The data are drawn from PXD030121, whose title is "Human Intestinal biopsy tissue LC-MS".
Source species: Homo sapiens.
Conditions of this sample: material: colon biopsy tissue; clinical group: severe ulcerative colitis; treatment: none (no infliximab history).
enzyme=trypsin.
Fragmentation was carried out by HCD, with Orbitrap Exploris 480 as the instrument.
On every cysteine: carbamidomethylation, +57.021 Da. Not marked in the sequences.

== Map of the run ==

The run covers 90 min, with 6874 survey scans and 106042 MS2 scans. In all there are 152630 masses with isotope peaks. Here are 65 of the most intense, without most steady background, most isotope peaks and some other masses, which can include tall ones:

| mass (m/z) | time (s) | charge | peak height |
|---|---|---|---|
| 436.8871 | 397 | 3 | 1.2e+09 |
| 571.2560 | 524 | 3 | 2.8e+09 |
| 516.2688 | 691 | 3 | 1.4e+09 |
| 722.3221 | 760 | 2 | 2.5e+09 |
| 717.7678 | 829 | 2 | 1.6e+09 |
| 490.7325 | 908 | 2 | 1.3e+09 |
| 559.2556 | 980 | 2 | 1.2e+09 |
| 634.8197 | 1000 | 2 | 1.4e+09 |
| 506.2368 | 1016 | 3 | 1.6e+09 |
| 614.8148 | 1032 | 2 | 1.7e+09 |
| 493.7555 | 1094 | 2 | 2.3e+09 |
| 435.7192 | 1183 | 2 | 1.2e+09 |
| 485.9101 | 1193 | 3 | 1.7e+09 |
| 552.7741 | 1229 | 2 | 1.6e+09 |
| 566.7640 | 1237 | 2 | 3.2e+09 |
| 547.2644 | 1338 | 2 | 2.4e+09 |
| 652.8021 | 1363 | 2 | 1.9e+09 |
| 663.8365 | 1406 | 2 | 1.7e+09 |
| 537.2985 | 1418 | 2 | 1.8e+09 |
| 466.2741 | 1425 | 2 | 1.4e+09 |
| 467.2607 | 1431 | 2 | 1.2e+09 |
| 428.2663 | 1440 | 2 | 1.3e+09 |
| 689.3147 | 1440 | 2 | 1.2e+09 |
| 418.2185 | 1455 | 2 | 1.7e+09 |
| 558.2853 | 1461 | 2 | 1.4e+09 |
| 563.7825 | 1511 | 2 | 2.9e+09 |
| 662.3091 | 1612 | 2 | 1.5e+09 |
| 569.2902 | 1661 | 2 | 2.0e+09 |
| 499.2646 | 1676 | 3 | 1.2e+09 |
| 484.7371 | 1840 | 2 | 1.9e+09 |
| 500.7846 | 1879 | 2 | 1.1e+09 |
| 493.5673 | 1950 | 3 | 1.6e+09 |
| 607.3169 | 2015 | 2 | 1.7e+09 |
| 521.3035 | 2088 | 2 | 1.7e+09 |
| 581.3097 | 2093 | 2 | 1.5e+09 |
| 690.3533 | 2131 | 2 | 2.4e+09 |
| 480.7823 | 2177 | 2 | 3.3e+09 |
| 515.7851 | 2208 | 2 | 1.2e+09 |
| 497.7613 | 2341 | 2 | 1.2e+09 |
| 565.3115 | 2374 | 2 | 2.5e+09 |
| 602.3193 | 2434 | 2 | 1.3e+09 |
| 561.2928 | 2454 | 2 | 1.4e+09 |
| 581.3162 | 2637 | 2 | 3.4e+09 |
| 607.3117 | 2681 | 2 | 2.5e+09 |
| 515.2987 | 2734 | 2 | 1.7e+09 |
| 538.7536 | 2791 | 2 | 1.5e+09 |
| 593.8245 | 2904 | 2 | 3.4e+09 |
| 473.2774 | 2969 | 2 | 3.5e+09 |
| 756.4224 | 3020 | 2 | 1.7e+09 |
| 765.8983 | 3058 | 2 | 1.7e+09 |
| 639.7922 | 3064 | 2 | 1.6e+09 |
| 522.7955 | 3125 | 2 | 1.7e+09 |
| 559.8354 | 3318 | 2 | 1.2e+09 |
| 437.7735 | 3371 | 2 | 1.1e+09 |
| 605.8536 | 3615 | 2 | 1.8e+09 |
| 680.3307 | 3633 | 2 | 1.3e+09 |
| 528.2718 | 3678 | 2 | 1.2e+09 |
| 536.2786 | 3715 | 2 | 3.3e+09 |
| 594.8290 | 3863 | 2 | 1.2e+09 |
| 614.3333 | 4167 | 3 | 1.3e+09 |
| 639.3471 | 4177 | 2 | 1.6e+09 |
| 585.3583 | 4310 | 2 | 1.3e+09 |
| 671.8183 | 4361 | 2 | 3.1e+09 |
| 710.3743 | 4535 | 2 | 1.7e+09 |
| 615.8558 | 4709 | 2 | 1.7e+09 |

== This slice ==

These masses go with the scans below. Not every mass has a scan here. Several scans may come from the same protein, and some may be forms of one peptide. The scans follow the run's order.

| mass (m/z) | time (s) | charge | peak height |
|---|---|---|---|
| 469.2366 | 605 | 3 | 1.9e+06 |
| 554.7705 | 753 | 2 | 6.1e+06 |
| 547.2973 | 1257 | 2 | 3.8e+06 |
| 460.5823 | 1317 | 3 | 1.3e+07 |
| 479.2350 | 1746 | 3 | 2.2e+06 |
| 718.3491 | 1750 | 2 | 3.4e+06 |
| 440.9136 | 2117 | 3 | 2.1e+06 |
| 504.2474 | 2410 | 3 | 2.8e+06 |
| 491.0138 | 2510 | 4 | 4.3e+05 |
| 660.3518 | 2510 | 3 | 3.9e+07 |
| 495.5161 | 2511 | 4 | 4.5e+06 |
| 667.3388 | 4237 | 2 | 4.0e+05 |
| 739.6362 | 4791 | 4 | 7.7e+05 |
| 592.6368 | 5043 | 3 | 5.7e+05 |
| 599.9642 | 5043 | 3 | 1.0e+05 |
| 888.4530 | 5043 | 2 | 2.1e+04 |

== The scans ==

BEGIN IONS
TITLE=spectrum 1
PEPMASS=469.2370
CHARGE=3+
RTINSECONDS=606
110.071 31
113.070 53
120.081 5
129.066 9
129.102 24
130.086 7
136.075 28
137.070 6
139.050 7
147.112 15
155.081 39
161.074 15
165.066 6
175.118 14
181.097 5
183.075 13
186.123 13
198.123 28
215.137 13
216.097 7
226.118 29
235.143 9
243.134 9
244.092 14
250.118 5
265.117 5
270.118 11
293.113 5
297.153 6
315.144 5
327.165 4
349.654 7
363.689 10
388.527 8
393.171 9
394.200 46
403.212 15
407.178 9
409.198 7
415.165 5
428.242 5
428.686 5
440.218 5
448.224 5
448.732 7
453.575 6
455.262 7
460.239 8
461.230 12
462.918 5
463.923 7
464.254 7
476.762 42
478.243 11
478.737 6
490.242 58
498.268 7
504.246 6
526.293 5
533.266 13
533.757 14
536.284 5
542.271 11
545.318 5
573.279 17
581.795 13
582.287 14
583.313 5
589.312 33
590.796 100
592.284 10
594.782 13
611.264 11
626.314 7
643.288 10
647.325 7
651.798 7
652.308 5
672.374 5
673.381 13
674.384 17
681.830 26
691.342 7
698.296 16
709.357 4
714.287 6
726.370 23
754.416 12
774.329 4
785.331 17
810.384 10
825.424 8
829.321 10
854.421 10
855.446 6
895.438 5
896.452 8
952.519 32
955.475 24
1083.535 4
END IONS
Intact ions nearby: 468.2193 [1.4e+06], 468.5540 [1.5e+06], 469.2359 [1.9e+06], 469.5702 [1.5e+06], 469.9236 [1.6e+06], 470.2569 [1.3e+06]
Proposed peptide: AT[Dehydrated]APQTQHVSPMR
Est. probability: 90%
Protein: Elongation factor 1-delta (EEF1D, P29692)
Peak identities: Imm-H at 110.071, b2-18 at 137.070, b2 at 155.081, y1 at 175.118, a3 at 198.123, b3 at 226.118, APQ internal at 297.153, PQT internal at 327.165, y6^2 at 363.689, y10^3 at 394.200, y3 at 403.212, b8^2 at 409.198, y8^2 at 478.243, y4 at 490.242, y9-18^2 at 533.266, y9-17^2 at 533.757, y9^2 at 542.271, y10-18^2 at 581.795, y10-17^2 at 582.287, y5 at 589.312, y10^2 at 590.796, PQTQH internal at 592.284, y11^2 at 626.314, y6 at 726.370, y7 at 854.421, y8 at 955.475, y9 at 1083.535

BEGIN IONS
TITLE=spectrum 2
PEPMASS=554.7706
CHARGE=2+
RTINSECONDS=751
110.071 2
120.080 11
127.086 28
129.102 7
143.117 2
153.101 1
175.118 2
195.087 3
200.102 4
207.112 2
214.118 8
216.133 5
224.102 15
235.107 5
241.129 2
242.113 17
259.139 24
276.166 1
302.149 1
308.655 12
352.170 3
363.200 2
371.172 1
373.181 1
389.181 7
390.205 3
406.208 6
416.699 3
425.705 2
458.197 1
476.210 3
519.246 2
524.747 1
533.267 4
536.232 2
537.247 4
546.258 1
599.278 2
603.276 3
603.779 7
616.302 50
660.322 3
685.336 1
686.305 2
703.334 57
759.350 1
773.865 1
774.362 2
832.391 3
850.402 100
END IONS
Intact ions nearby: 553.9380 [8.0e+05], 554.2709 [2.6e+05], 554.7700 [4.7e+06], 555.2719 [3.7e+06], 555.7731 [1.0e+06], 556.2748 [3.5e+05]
Proposed peptide: SK[Carbamyl]FSPENTR
Est. probability: 85%
Not ruled out: anything else, probability 15%
Protein: Antithrombin-III (SERPINC1, P01008)
Peak identities: Imm-F at 120.080, y1 at 175.118, FS-28 internal at 207.112, FS internal at 235.107, b2-18 at 241.129, b2-17 at 242.113, b2 at 259.139, y2 at 276.166, y5^2 at 308.655, y6^2 at 352.170, y3-17 at 373.181, b3-17 at 389.181, y3 at 390.205, b3 at 406.208, y7-18^2 at 416.699, y7^2 at 425.705, b4-17 at 476.210, y4 at 519.246, parent-17^2 at 546.258, y5-17 at 599.278, y5 at 616.302, y6-17 at 686.305, y6 at 703.334, y7-18 at 832.391, y7 at 850.402

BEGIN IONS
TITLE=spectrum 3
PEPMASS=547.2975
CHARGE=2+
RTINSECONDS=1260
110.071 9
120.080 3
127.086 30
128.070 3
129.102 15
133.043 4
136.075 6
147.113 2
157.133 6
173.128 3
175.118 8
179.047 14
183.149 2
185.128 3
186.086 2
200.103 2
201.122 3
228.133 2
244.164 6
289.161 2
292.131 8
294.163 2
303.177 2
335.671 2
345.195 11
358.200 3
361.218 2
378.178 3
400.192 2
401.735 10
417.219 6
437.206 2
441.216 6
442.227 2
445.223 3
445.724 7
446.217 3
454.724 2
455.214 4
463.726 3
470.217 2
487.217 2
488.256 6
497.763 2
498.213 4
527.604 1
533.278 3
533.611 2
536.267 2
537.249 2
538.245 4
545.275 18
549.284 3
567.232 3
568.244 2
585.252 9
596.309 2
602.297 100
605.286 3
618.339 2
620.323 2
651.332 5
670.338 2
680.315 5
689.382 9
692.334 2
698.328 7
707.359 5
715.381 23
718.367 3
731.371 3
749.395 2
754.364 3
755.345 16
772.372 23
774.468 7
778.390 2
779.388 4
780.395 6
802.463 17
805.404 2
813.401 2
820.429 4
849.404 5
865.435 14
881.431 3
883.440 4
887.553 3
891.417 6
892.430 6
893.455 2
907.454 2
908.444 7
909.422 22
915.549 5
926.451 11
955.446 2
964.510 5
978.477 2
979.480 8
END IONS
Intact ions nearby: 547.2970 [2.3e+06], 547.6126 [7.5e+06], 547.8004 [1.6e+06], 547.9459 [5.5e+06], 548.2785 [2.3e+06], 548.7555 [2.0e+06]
Proposed peptide: HRPQVAIIC
Est. probability: 45%
Not ruled out: anything else, probability 55%
Protein: Purine nucleoside phosphorylase (PNP, P00491), if the peptide is right
Peak identities: Imm-H at 110.071, Imm-C(cam) at 133.043, y1 at 179.047, y2 at 292.131, b2 at 294.163, b6^2 at 345.195, b7^2 at 401.735, b5 at 618.339, b6 at 689.382, a7 at 774.468, b7 at 802.463, a8 at 887.553, b8 at 915.549

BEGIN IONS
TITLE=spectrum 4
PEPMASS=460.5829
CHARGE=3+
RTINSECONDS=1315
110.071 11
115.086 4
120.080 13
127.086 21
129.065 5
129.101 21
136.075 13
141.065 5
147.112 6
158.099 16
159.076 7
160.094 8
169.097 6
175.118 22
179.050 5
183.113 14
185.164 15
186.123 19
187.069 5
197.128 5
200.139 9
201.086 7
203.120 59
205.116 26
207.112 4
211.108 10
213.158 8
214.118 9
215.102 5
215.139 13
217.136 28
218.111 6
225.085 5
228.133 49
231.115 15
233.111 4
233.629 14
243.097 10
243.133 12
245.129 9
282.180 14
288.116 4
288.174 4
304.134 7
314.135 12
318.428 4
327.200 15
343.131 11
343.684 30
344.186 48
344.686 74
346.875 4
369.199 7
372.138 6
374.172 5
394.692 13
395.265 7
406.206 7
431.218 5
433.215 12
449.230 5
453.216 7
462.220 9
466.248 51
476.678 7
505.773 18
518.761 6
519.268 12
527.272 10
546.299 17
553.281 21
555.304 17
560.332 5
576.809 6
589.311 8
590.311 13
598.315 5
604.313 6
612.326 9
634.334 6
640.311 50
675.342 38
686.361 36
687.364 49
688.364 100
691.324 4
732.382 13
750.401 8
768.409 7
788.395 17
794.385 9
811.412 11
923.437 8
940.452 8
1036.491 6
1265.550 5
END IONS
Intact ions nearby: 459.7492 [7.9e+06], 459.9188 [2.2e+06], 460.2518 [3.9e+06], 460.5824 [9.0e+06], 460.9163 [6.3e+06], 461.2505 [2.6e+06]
Proposed peptide: LNVLEK[Carbamyl]SSPGHR
Est. probability: 90%
Protein: Elongation factor 1-delta (EEF1D, P29692)
Peak identities: Imm-H at 110.071, y1 at 175.118, a2 at 200.139, b2-17 at 211.108, b2 at 228.133, y4^2 at 233.629, b3 at 327.200, y3 at 369.199, y7^2 at 406.206, y8-17^2 at 462.220, y4 at 466.248, y9-17^2 at 518.761, y9^2 at 527.272, y5 at 553.281, y10^2 at 576.809, y6 at 640.311, y7-17 at 794.385, y7 at 811.412, y8-17 at 923.437, y8 at 940.452

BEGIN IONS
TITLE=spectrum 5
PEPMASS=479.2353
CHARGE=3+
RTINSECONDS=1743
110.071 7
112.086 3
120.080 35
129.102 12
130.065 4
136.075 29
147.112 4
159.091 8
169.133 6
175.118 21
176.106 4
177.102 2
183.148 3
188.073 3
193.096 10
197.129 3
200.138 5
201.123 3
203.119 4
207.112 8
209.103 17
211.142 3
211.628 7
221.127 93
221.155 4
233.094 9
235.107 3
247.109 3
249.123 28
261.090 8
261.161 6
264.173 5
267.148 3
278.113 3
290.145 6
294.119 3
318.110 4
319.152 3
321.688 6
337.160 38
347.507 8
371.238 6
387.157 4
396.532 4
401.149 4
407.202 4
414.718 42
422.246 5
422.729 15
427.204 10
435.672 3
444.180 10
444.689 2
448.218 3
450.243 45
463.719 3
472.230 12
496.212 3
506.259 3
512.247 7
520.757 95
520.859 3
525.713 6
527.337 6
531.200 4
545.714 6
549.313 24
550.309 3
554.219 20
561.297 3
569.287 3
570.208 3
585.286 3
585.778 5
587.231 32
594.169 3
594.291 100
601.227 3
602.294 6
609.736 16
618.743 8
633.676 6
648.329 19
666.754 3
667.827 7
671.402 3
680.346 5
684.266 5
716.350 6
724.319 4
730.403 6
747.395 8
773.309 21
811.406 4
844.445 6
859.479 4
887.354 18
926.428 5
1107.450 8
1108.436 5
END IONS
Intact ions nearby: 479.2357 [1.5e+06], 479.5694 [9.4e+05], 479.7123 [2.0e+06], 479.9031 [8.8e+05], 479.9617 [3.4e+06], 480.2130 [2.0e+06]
Proposed peptide: TFFPDGEDRPVR
Est. probability: 99%
Protein: Peptide YY (PYY, P10082)
Peak identities: Imm-R-17 at 112.086, Imm-F at 120.080, PV-28 internal at 169.133, y1 at 175.118, PV internal at 197.129, a2 at 221.127, b2 at 249.123, y4^2 at 264.173, y5^2 at 321.688, y9^3 at 347.507, y3 at 371.238, y10^3 at 396.532, y7^2 at 414.718, y8-17^2 at 463.719, y8^2 at 472.230, y9-17^2 at 512.247, y9^2 at 520.757, y4 at 527.337, y10-18^2 at 585.286, y10-17^2 at 585.778, y10^2 at 594.291, y11^2 at 667.827, y7-17 at 811.406, y8-17 at 926.428
Likely also present: LPVSLSEGR [z=2] - b2 at 211.142, y5 at 561.297, y6 at 648.329, y7 at 747.395, y8 at 844.445

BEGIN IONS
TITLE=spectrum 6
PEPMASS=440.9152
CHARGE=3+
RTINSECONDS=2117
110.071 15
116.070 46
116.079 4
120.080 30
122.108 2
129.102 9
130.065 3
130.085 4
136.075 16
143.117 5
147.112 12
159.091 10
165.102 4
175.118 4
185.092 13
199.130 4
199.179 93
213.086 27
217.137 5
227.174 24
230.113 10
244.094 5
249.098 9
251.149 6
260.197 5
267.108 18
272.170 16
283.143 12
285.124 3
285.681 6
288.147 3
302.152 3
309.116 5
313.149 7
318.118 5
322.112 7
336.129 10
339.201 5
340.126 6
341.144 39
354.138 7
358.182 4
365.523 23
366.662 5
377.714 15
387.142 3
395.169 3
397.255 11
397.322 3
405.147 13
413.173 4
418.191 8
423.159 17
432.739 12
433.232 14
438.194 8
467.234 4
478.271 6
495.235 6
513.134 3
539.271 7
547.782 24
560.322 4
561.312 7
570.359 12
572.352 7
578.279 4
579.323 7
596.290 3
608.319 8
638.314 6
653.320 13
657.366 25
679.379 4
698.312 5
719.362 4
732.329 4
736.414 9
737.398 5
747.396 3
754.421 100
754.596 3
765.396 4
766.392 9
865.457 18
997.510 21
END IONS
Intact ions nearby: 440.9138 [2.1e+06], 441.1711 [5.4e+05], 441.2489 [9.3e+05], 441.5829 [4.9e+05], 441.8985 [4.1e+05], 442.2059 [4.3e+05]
Proposed peptide: LLPDQPPYHLK
Est. probability: 99%
Protein: Ubiquitin/ISG15-conjugating enzyme E2 L6 (UBE2L6, O14933)
Peak identities: Imm-H at 110.071, y1-18 at 129.102, y1-17 at 130.085, Imm-Y at 136.075, y1 at 147.112, PD-28 internal at 185.092, y3^2 at 199.130, a2 at 199.179, PD internal at 213.086, b2 at 227.174, DQ internal at 244.094, HL internal at 251.149, y2 at 260.197, PDQ internal at 341.144, y9^3 at 365.523, y6^2 at 377.714, y3 at 397.255, y7-17^2 at 433.232, PDQP internal at 438.194, PPYH internal at 495.235, y9-17^2 at 539.271, y9^2 at 547.782, y4 at 560.322, PPYHL internal at 608.319, y5 at 657.366, PDQPPY internal at 698.312, y6-17 at 737.398, y6 at 754.421, y7-17 at 865.457, y8 at 997.510

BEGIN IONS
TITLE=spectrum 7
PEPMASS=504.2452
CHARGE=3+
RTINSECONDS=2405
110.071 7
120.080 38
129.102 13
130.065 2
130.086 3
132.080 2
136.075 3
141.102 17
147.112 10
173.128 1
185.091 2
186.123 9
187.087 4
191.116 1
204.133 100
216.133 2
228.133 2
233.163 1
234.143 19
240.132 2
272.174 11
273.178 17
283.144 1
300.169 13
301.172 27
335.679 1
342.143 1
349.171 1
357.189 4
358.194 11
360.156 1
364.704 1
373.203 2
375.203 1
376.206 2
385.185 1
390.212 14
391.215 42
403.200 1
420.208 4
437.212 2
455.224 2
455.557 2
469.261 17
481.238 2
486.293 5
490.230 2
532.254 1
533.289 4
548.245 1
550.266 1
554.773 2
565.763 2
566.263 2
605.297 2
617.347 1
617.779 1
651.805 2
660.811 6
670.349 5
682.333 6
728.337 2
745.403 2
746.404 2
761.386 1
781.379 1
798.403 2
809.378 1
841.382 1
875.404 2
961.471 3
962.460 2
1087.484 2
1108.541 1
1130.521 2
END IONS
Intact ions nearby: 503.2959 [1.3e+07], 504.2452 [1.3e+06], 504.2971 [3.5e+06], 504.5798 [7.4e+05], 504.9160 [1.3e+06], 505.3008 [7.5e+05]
Proposed peptide: FAT[Dehydrated]TFYQHLADSK
Est. probability: 80%
Not ruled out: FATT[Dehydrated]FYQHLADSK, probability 5%
The doubt is over which residue is modified.
Protein: Antithrombin-III (SERPINC1, P01008)
Peak identities (first sequence): Imm-H at 110.071, Imm-F at 120.080, y1-18 at 129.102, y1-17 at 130.086, Imm-Y at 136.075, y1 at 147.112, a2 at 191.116, y2-18 at 216.133, y2 at 234.143, y6^2 at 335.679, y3 at 349.171, a4 at 375.203, b4-18 at 385.185, b4 at 403.200, y4 at 420.208, HLAD internal at 437.212, y12^3 at 455.224, y12^3+i at 455.557, y8^2 at 481.238, b5-18 at 532.254, y5 at 533.289, b5 at 550.266, y9^2 at 554.773, y10^2 at 605.297, y6 at 670.349, y12^2 at 682.333, y7-17 at 781.379, y7 at 798.403, b7 at 841.382, y8 at 961.471, y9 at 1108.541

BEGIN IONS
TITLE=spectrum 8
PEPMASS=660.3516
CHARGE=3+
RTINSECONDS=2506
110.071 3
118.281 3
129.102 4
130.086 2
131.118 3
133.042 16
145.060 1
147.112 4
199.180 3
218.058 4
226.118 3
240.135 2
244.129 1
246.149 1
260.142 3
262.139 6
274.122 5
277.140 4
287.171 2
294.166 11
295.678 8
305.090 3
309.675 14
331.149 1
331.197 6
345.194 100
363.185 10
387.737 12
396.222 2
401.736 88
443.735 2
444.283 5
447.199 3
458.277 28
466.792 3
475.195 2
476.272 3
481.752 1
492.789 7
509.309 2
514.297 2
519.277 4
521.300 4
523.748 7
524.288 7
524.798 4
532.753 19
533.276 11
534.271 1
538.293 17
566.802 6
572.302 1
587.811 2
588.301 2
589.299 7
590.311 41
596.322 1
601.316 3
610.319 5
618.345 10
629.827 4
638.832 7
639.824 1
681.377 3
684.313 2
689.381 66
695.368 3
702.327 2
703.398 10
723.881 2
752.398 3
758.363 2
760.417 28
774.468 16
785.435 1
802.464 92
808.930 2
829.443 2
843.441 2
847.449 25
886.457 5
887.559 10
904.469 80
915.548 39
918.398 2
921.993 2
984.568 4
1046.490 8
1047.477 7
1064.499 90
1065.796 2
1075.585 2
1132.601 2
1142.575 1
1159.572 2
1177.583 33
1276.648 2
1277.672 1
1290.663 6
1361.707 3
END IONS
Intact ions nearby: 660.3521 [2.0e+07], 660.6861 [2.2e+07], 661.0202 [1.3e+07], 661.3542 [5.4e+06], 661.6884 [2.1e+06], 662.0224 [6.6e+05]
Proposed peptide: HRPQVAIICGSGLGGLTDK
Est. probability: 99%
Protein: Purine nucleoside phosphorylase (PNP, P00491)
Peak identities: Imm-H at 110.071, y1-18 at 129.102, y1-17 at 130.086, Imm-C(cam) at 133.042, GS internal at 145.060, y1 at 147.112, CG internal at 218.058, PQ internal at 226.118, y2-18 at 244.129, b4^2 at 260.142, y2 at 262.139, IC internal at 274.122, b2-17 at 277.140, b2 at 294.166, CGS internal at 305.090, b5^2 at 309.675, b6^2 at 345.194, y3 at 363.185, PQVA internal at 396.222, b7^2 at 401.736, y10-18^2 at 443.735, b8^2 at 458.277, y4 at 476.272, PQVAI internal at 509.309, b4 at 519.277, y11-18^2 at 523.748, y11^2 at 532.753, b9^2 at 538.293, b10^2 at 566.802, y6-18 at 572.302, y12^2 at 589.299, y6 at 590.311, b5-17 at 601.316, b11^2 at 610.319, b5 at 618.345, b12-18^2 at 629.827, b12^2 at 638.832, b6 at 689.381, b13^2 at 695.368, y7 at 703.398, b14^2 at 723.881, b15^2 at 752.398, y8 at 760.417, a7 at 774.468, b7-17 at 785.435, b7 at 802.464, b16^2 at 808.930, y9-18 at 829.443, y17^2 at 843.441, y9 at 847.449, y10-18 at 886.457, a8 at 887.559, y10 at 904.469, b8 at 915.548, y11-18 at 1046.490, y11-17 at 1047.477, y11 at 1064.499, b9 at 1075.585, b10 at 1132.601, y12-18 at 1159.572, y12 at 1177.583, b12 at 1276.648, y13 at 1290.663, y14 at 1361.707

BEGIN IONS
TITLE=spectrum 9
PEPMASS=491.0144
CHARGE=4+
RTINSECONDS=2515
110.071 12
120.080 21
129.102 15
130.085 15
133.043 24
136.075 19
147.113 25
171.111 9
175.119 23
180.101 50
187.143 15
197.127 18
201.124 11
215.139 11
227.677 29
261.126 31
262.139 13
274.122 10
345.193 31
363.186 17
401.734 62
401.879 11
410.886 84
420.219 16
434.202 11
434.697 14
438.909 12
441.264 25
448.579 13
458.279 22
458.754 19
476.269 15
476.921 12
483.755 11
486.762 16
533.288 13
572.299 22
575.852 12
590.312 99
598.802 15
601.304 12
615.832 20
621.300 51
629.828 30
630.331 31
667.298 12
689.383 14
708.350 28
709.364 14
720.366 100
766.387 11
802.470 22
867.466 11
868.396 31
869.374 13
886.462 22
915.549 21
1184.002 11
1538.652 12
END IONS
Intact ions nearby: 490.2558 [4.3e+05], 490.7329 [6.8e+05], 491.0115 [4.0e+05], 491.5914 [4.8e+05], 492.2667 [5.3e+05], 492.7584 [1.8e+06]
Against scan 8, the neutral mass is about 18.00 Da lighter. Shared peaks include scan 8's b7^2, b8, b8^2, y1, y2, y3, y4 and y6. Shifted by that mass, divided by the ion's charge: that scan's b12^2 to 629.828, y10 to 886.462.
Proposed peptide: HRPQVAIICGS[Dehydrated]GLGGLTDK
Est. probability: 85%
Not ruled out: anything else, probability 15%
Protein: Purine nucleoside phosphorylase (PNP, P00491)
Peak identities: Imm-H at 110.071, y1-18 at 129.102, y1-17 at 130.085, Imm-C(cam) at 133.043, y1 at 147.113, y2 at 262.139, b6^2 at 345.193, y3 at 363.186, b7^2 at 401.734, b12^3 at 420.219, b8^2 at 458.279, y4 at 476.269, b14^3 at 476.921, parent-17^4 at 486.762, y5 at 533.288, y6-18 at 572.299, y6 at 590.312, b12^2 at 629.828, b12^2+i at 630.331, b6 at 689.383, b7 at 802.470, y10 at 886.462, b8 at 915.549

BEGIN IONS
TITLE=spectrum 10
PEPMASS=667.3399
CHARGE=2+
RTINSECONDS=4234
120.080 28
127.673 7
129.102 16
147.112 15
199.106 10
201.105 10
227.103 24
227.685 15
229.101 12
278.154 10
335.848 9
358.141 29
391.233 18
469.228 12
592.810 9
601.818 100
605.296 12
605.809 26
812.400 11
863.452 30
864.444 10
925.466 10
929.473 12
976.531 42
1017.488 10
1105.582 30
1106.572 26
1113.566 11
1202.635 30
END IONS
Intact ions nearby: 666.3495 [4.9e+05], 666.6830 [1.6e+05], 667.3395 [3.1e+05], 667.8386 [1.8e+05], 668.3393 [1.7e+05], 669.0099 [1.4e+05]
Proposed peptide: MPELETLEIMK
Est. probability: 99%
Protein: Pyruvate dehydrogenase phosphatase regulatory subunit, mitochondrial (PDPR, Q8NCN5)
Peak identities: y1-18 at 129.102, y1 at 147.112, PE-28 internal at 199.106, a2 at 201.105, PE internal at 227.103, b2 at 229.101, y2 at 278.154, b3 at 358.141, y3 at 391.233, PELE internal at 469.228, y10-18^2 at 592.810, y10^2 at 601.818, y7 at 863.452, y8 at 976.531, y9 at 1105.582, y10 at 1202.635

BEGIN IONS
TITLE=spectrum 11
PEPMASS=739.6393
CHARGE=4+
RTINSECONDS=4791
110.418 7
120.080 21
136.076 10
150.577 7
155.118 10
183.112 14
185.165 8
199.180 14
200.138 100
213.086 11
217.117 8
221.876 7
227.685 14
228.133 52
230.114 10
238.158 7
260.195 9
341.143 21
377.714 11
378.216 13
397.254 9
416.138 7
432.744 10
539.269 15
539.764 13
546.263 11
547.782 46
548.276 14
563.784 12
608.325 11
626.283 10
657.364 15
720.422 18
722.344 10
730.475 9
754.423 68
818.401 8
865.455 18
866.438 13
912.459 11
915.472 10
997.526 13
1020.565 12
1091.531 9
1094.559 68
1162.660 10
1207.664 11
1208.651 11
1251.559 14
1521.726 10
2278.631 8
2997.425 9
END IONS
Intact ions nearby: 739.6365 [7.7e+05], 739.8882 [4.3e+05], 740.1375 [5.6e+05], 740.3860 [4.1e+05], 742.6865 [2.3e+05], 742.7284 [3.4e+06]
Compared with scan 6, the neutral mass is about 1634.80 Da heavier. Recurring here: scan 6's y2, y3, y5, y6, y6^2 and y9^2.
Proposed peptide: NLSSDDANVLVWHALLLPDQPPYHLK
Est. probability: 90%
Protein: Ubiquitin/ISG15-conjugating enzyme E2 L6 (UBE2L6, O14933)
Peak identities: Imm-Y at 136.076, a2 at 200.138, PD internal at 213.086, b2 at 228.133, y2 at 260.195, PDQ internal at 341.143, y6^2 at 377.714, y3 at 397.254, DDAN internal at 416.138, y9-17^2 at 539.269, y9^2 at 547.782, y5 at 657.364, y6 at 754.423, b15^2 at 818.401, y7-17 at 865.455, b16-17^2 at 866.438, y17^2 at 1020.565, y9 at 1094.559, y20^2 at 1162.660, y10 at 1207.664

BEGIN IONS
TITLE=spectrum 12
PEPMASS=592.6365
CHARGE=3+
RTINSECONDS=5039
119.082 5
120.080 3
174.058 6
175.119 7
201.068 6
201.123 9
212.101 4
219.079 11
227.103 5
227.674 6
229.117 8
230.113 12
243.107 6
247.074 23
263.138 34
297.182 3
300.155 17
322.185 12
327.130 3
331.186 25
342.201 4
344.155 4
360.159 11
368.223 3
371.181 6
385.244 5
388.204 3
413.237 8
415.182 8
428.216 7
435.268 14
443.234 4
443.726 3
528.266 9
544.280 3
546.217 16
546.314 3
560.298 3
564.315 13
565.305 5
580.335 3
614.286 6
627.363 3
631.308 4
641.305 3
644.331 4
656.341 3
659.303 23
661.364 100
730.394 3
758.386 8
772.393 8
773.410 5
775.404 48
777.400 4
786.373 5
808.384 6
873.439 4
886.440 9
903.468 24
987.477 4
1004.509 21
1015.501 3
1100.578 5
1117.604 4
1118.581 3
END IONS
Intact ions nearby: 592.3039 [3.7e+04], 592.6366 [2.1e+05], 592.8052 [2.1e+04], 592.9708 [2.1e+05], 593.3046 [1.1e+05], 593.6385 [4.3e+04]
Proposed peptide: MDLADLLTQNPELFR
Est. probability: 99%
Protein: Ubiquitin/ISG15-conjugating enzyme E2 L6 (UBE2L6, O14933)
Peak identities: Imm-F at 120.080, y1 at 175.119, DL-28 internal at 201.123, NP internal at 212.101, a2 at 219.079, PE internal at 227.103, DL internal at 229.117, TQ internal at 230.113, QN internal at 243.107, b2 at 247.074, DLA internal at 300.155, y2 at 322.185, y5^2 at 331.186, DLL internal at 342.201, TQN internal at 344.155, b3 at 360.159, y6^2 at 388.204, LADL internal at 413.237, DLAD internal at 415.182, y3 at 435.268, y7-18^2 at 443.234, y7-17^2 at 443.726, b5 at 546.217, y4 at 564.315, a6 at 631.308, b6-18 at 641.305, y5-17 at 644.331, b6 at 659.303, y5 at 661.364, y6-17 at 758.386, b7 at 772.393, y6 at 775.404, b8 at 873.439, y7-17 at 886.440, y7 at 903.468, y8-17 at 987.477, y8 at 1004.509, y9-17 at 1100.578, y9 at 1117.604

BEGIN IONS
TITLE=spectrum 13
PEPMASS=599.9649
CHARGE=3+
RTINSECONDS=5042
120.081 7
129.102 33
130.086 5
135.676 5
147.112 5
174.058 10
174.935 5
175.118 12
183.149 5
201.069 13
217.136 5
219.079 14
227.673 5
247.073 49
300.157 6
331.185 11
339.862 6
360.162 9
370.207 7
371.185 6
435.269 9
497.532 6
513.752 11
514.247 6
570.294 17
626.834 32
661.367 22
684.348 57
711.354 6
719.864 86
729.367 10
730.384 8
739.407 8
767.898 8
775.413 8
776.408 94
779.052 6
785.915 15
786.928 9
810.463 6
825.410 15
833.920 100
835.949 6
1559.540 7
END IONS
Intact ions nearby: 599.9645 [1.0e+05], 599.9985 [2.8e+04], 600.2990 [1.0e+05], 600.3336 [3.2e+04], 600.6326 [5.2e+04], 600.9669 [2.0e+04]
Proposed peptide: no reliable match

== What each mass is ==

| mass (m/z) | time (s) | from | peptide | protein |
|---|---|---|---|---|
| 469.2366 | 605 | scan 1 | AT[Dehydrated]APQTQHVSPMR | EEF1D |
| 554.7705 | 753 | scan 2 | SK[Carbamyl]FSPENTR | SERPINC1 |
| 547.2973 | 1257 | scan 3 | HRPQVAIIC (only a guess) | PNP, if the peptide is right |
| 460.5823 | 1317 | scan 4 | LNVLEK[Carbamyl]SSPGHR | EEF1D |
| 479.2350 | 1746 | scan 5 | TFFPDGEDRPVR | PYY |
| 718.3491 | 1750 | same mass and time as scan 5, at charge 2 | TFFPDGEDRPVR | PYY |
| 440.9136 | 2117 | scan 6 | LLPDQPPYHLK | UBE2L6 |
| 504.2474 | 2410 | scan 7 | FAT[Dehydrated]TFYQHLADSK (site uncertain) | SERPINC1 |
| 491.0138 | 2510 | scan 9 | HRPQVAIICGS[Dehydrated]GLGGLTDK | PNP |
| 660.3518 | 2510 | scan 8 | HRPQVAIICGSGLGGLTDK | PNP |
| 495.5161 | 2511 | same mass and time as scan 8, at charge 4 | HRPQVAIICGSGLGGLTDK | PNP |
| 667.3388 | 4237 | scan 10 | MPELETLEIMK | PDPR |
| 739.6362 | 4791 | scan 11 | NLSSDDANVLVWHALLLPDQPPYHLK | UBE2L6 |
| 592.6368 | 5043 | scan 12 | MDLADLLTQNPELFR | UBE2L6 |
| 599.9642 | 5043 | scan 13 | unknown | - |
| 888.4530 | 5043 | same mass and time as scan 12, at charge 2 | MDLADLLTQNPELFR | UBE2L6 |

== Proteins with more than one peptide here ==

- Scans 1 and 4: 2 peptides of Elongation factor 1-delta (EEF1D, P29692). These scans cover residues 112-136 of its 281 residues.
- Scans 2 and 7: 2 peptides of Antithrombin-III (SERPINC1, P01008). These scans cover residues 90-102 and 259-267 of its 464 residues.
- Scans 6, 11 and 12: 3 peptides of Ubiquitin/ISG15-conjugating enzyme E2 L6 (UBE2L6, O14933). These scans cover residues 24-49 and 123-137 of its 153 residues.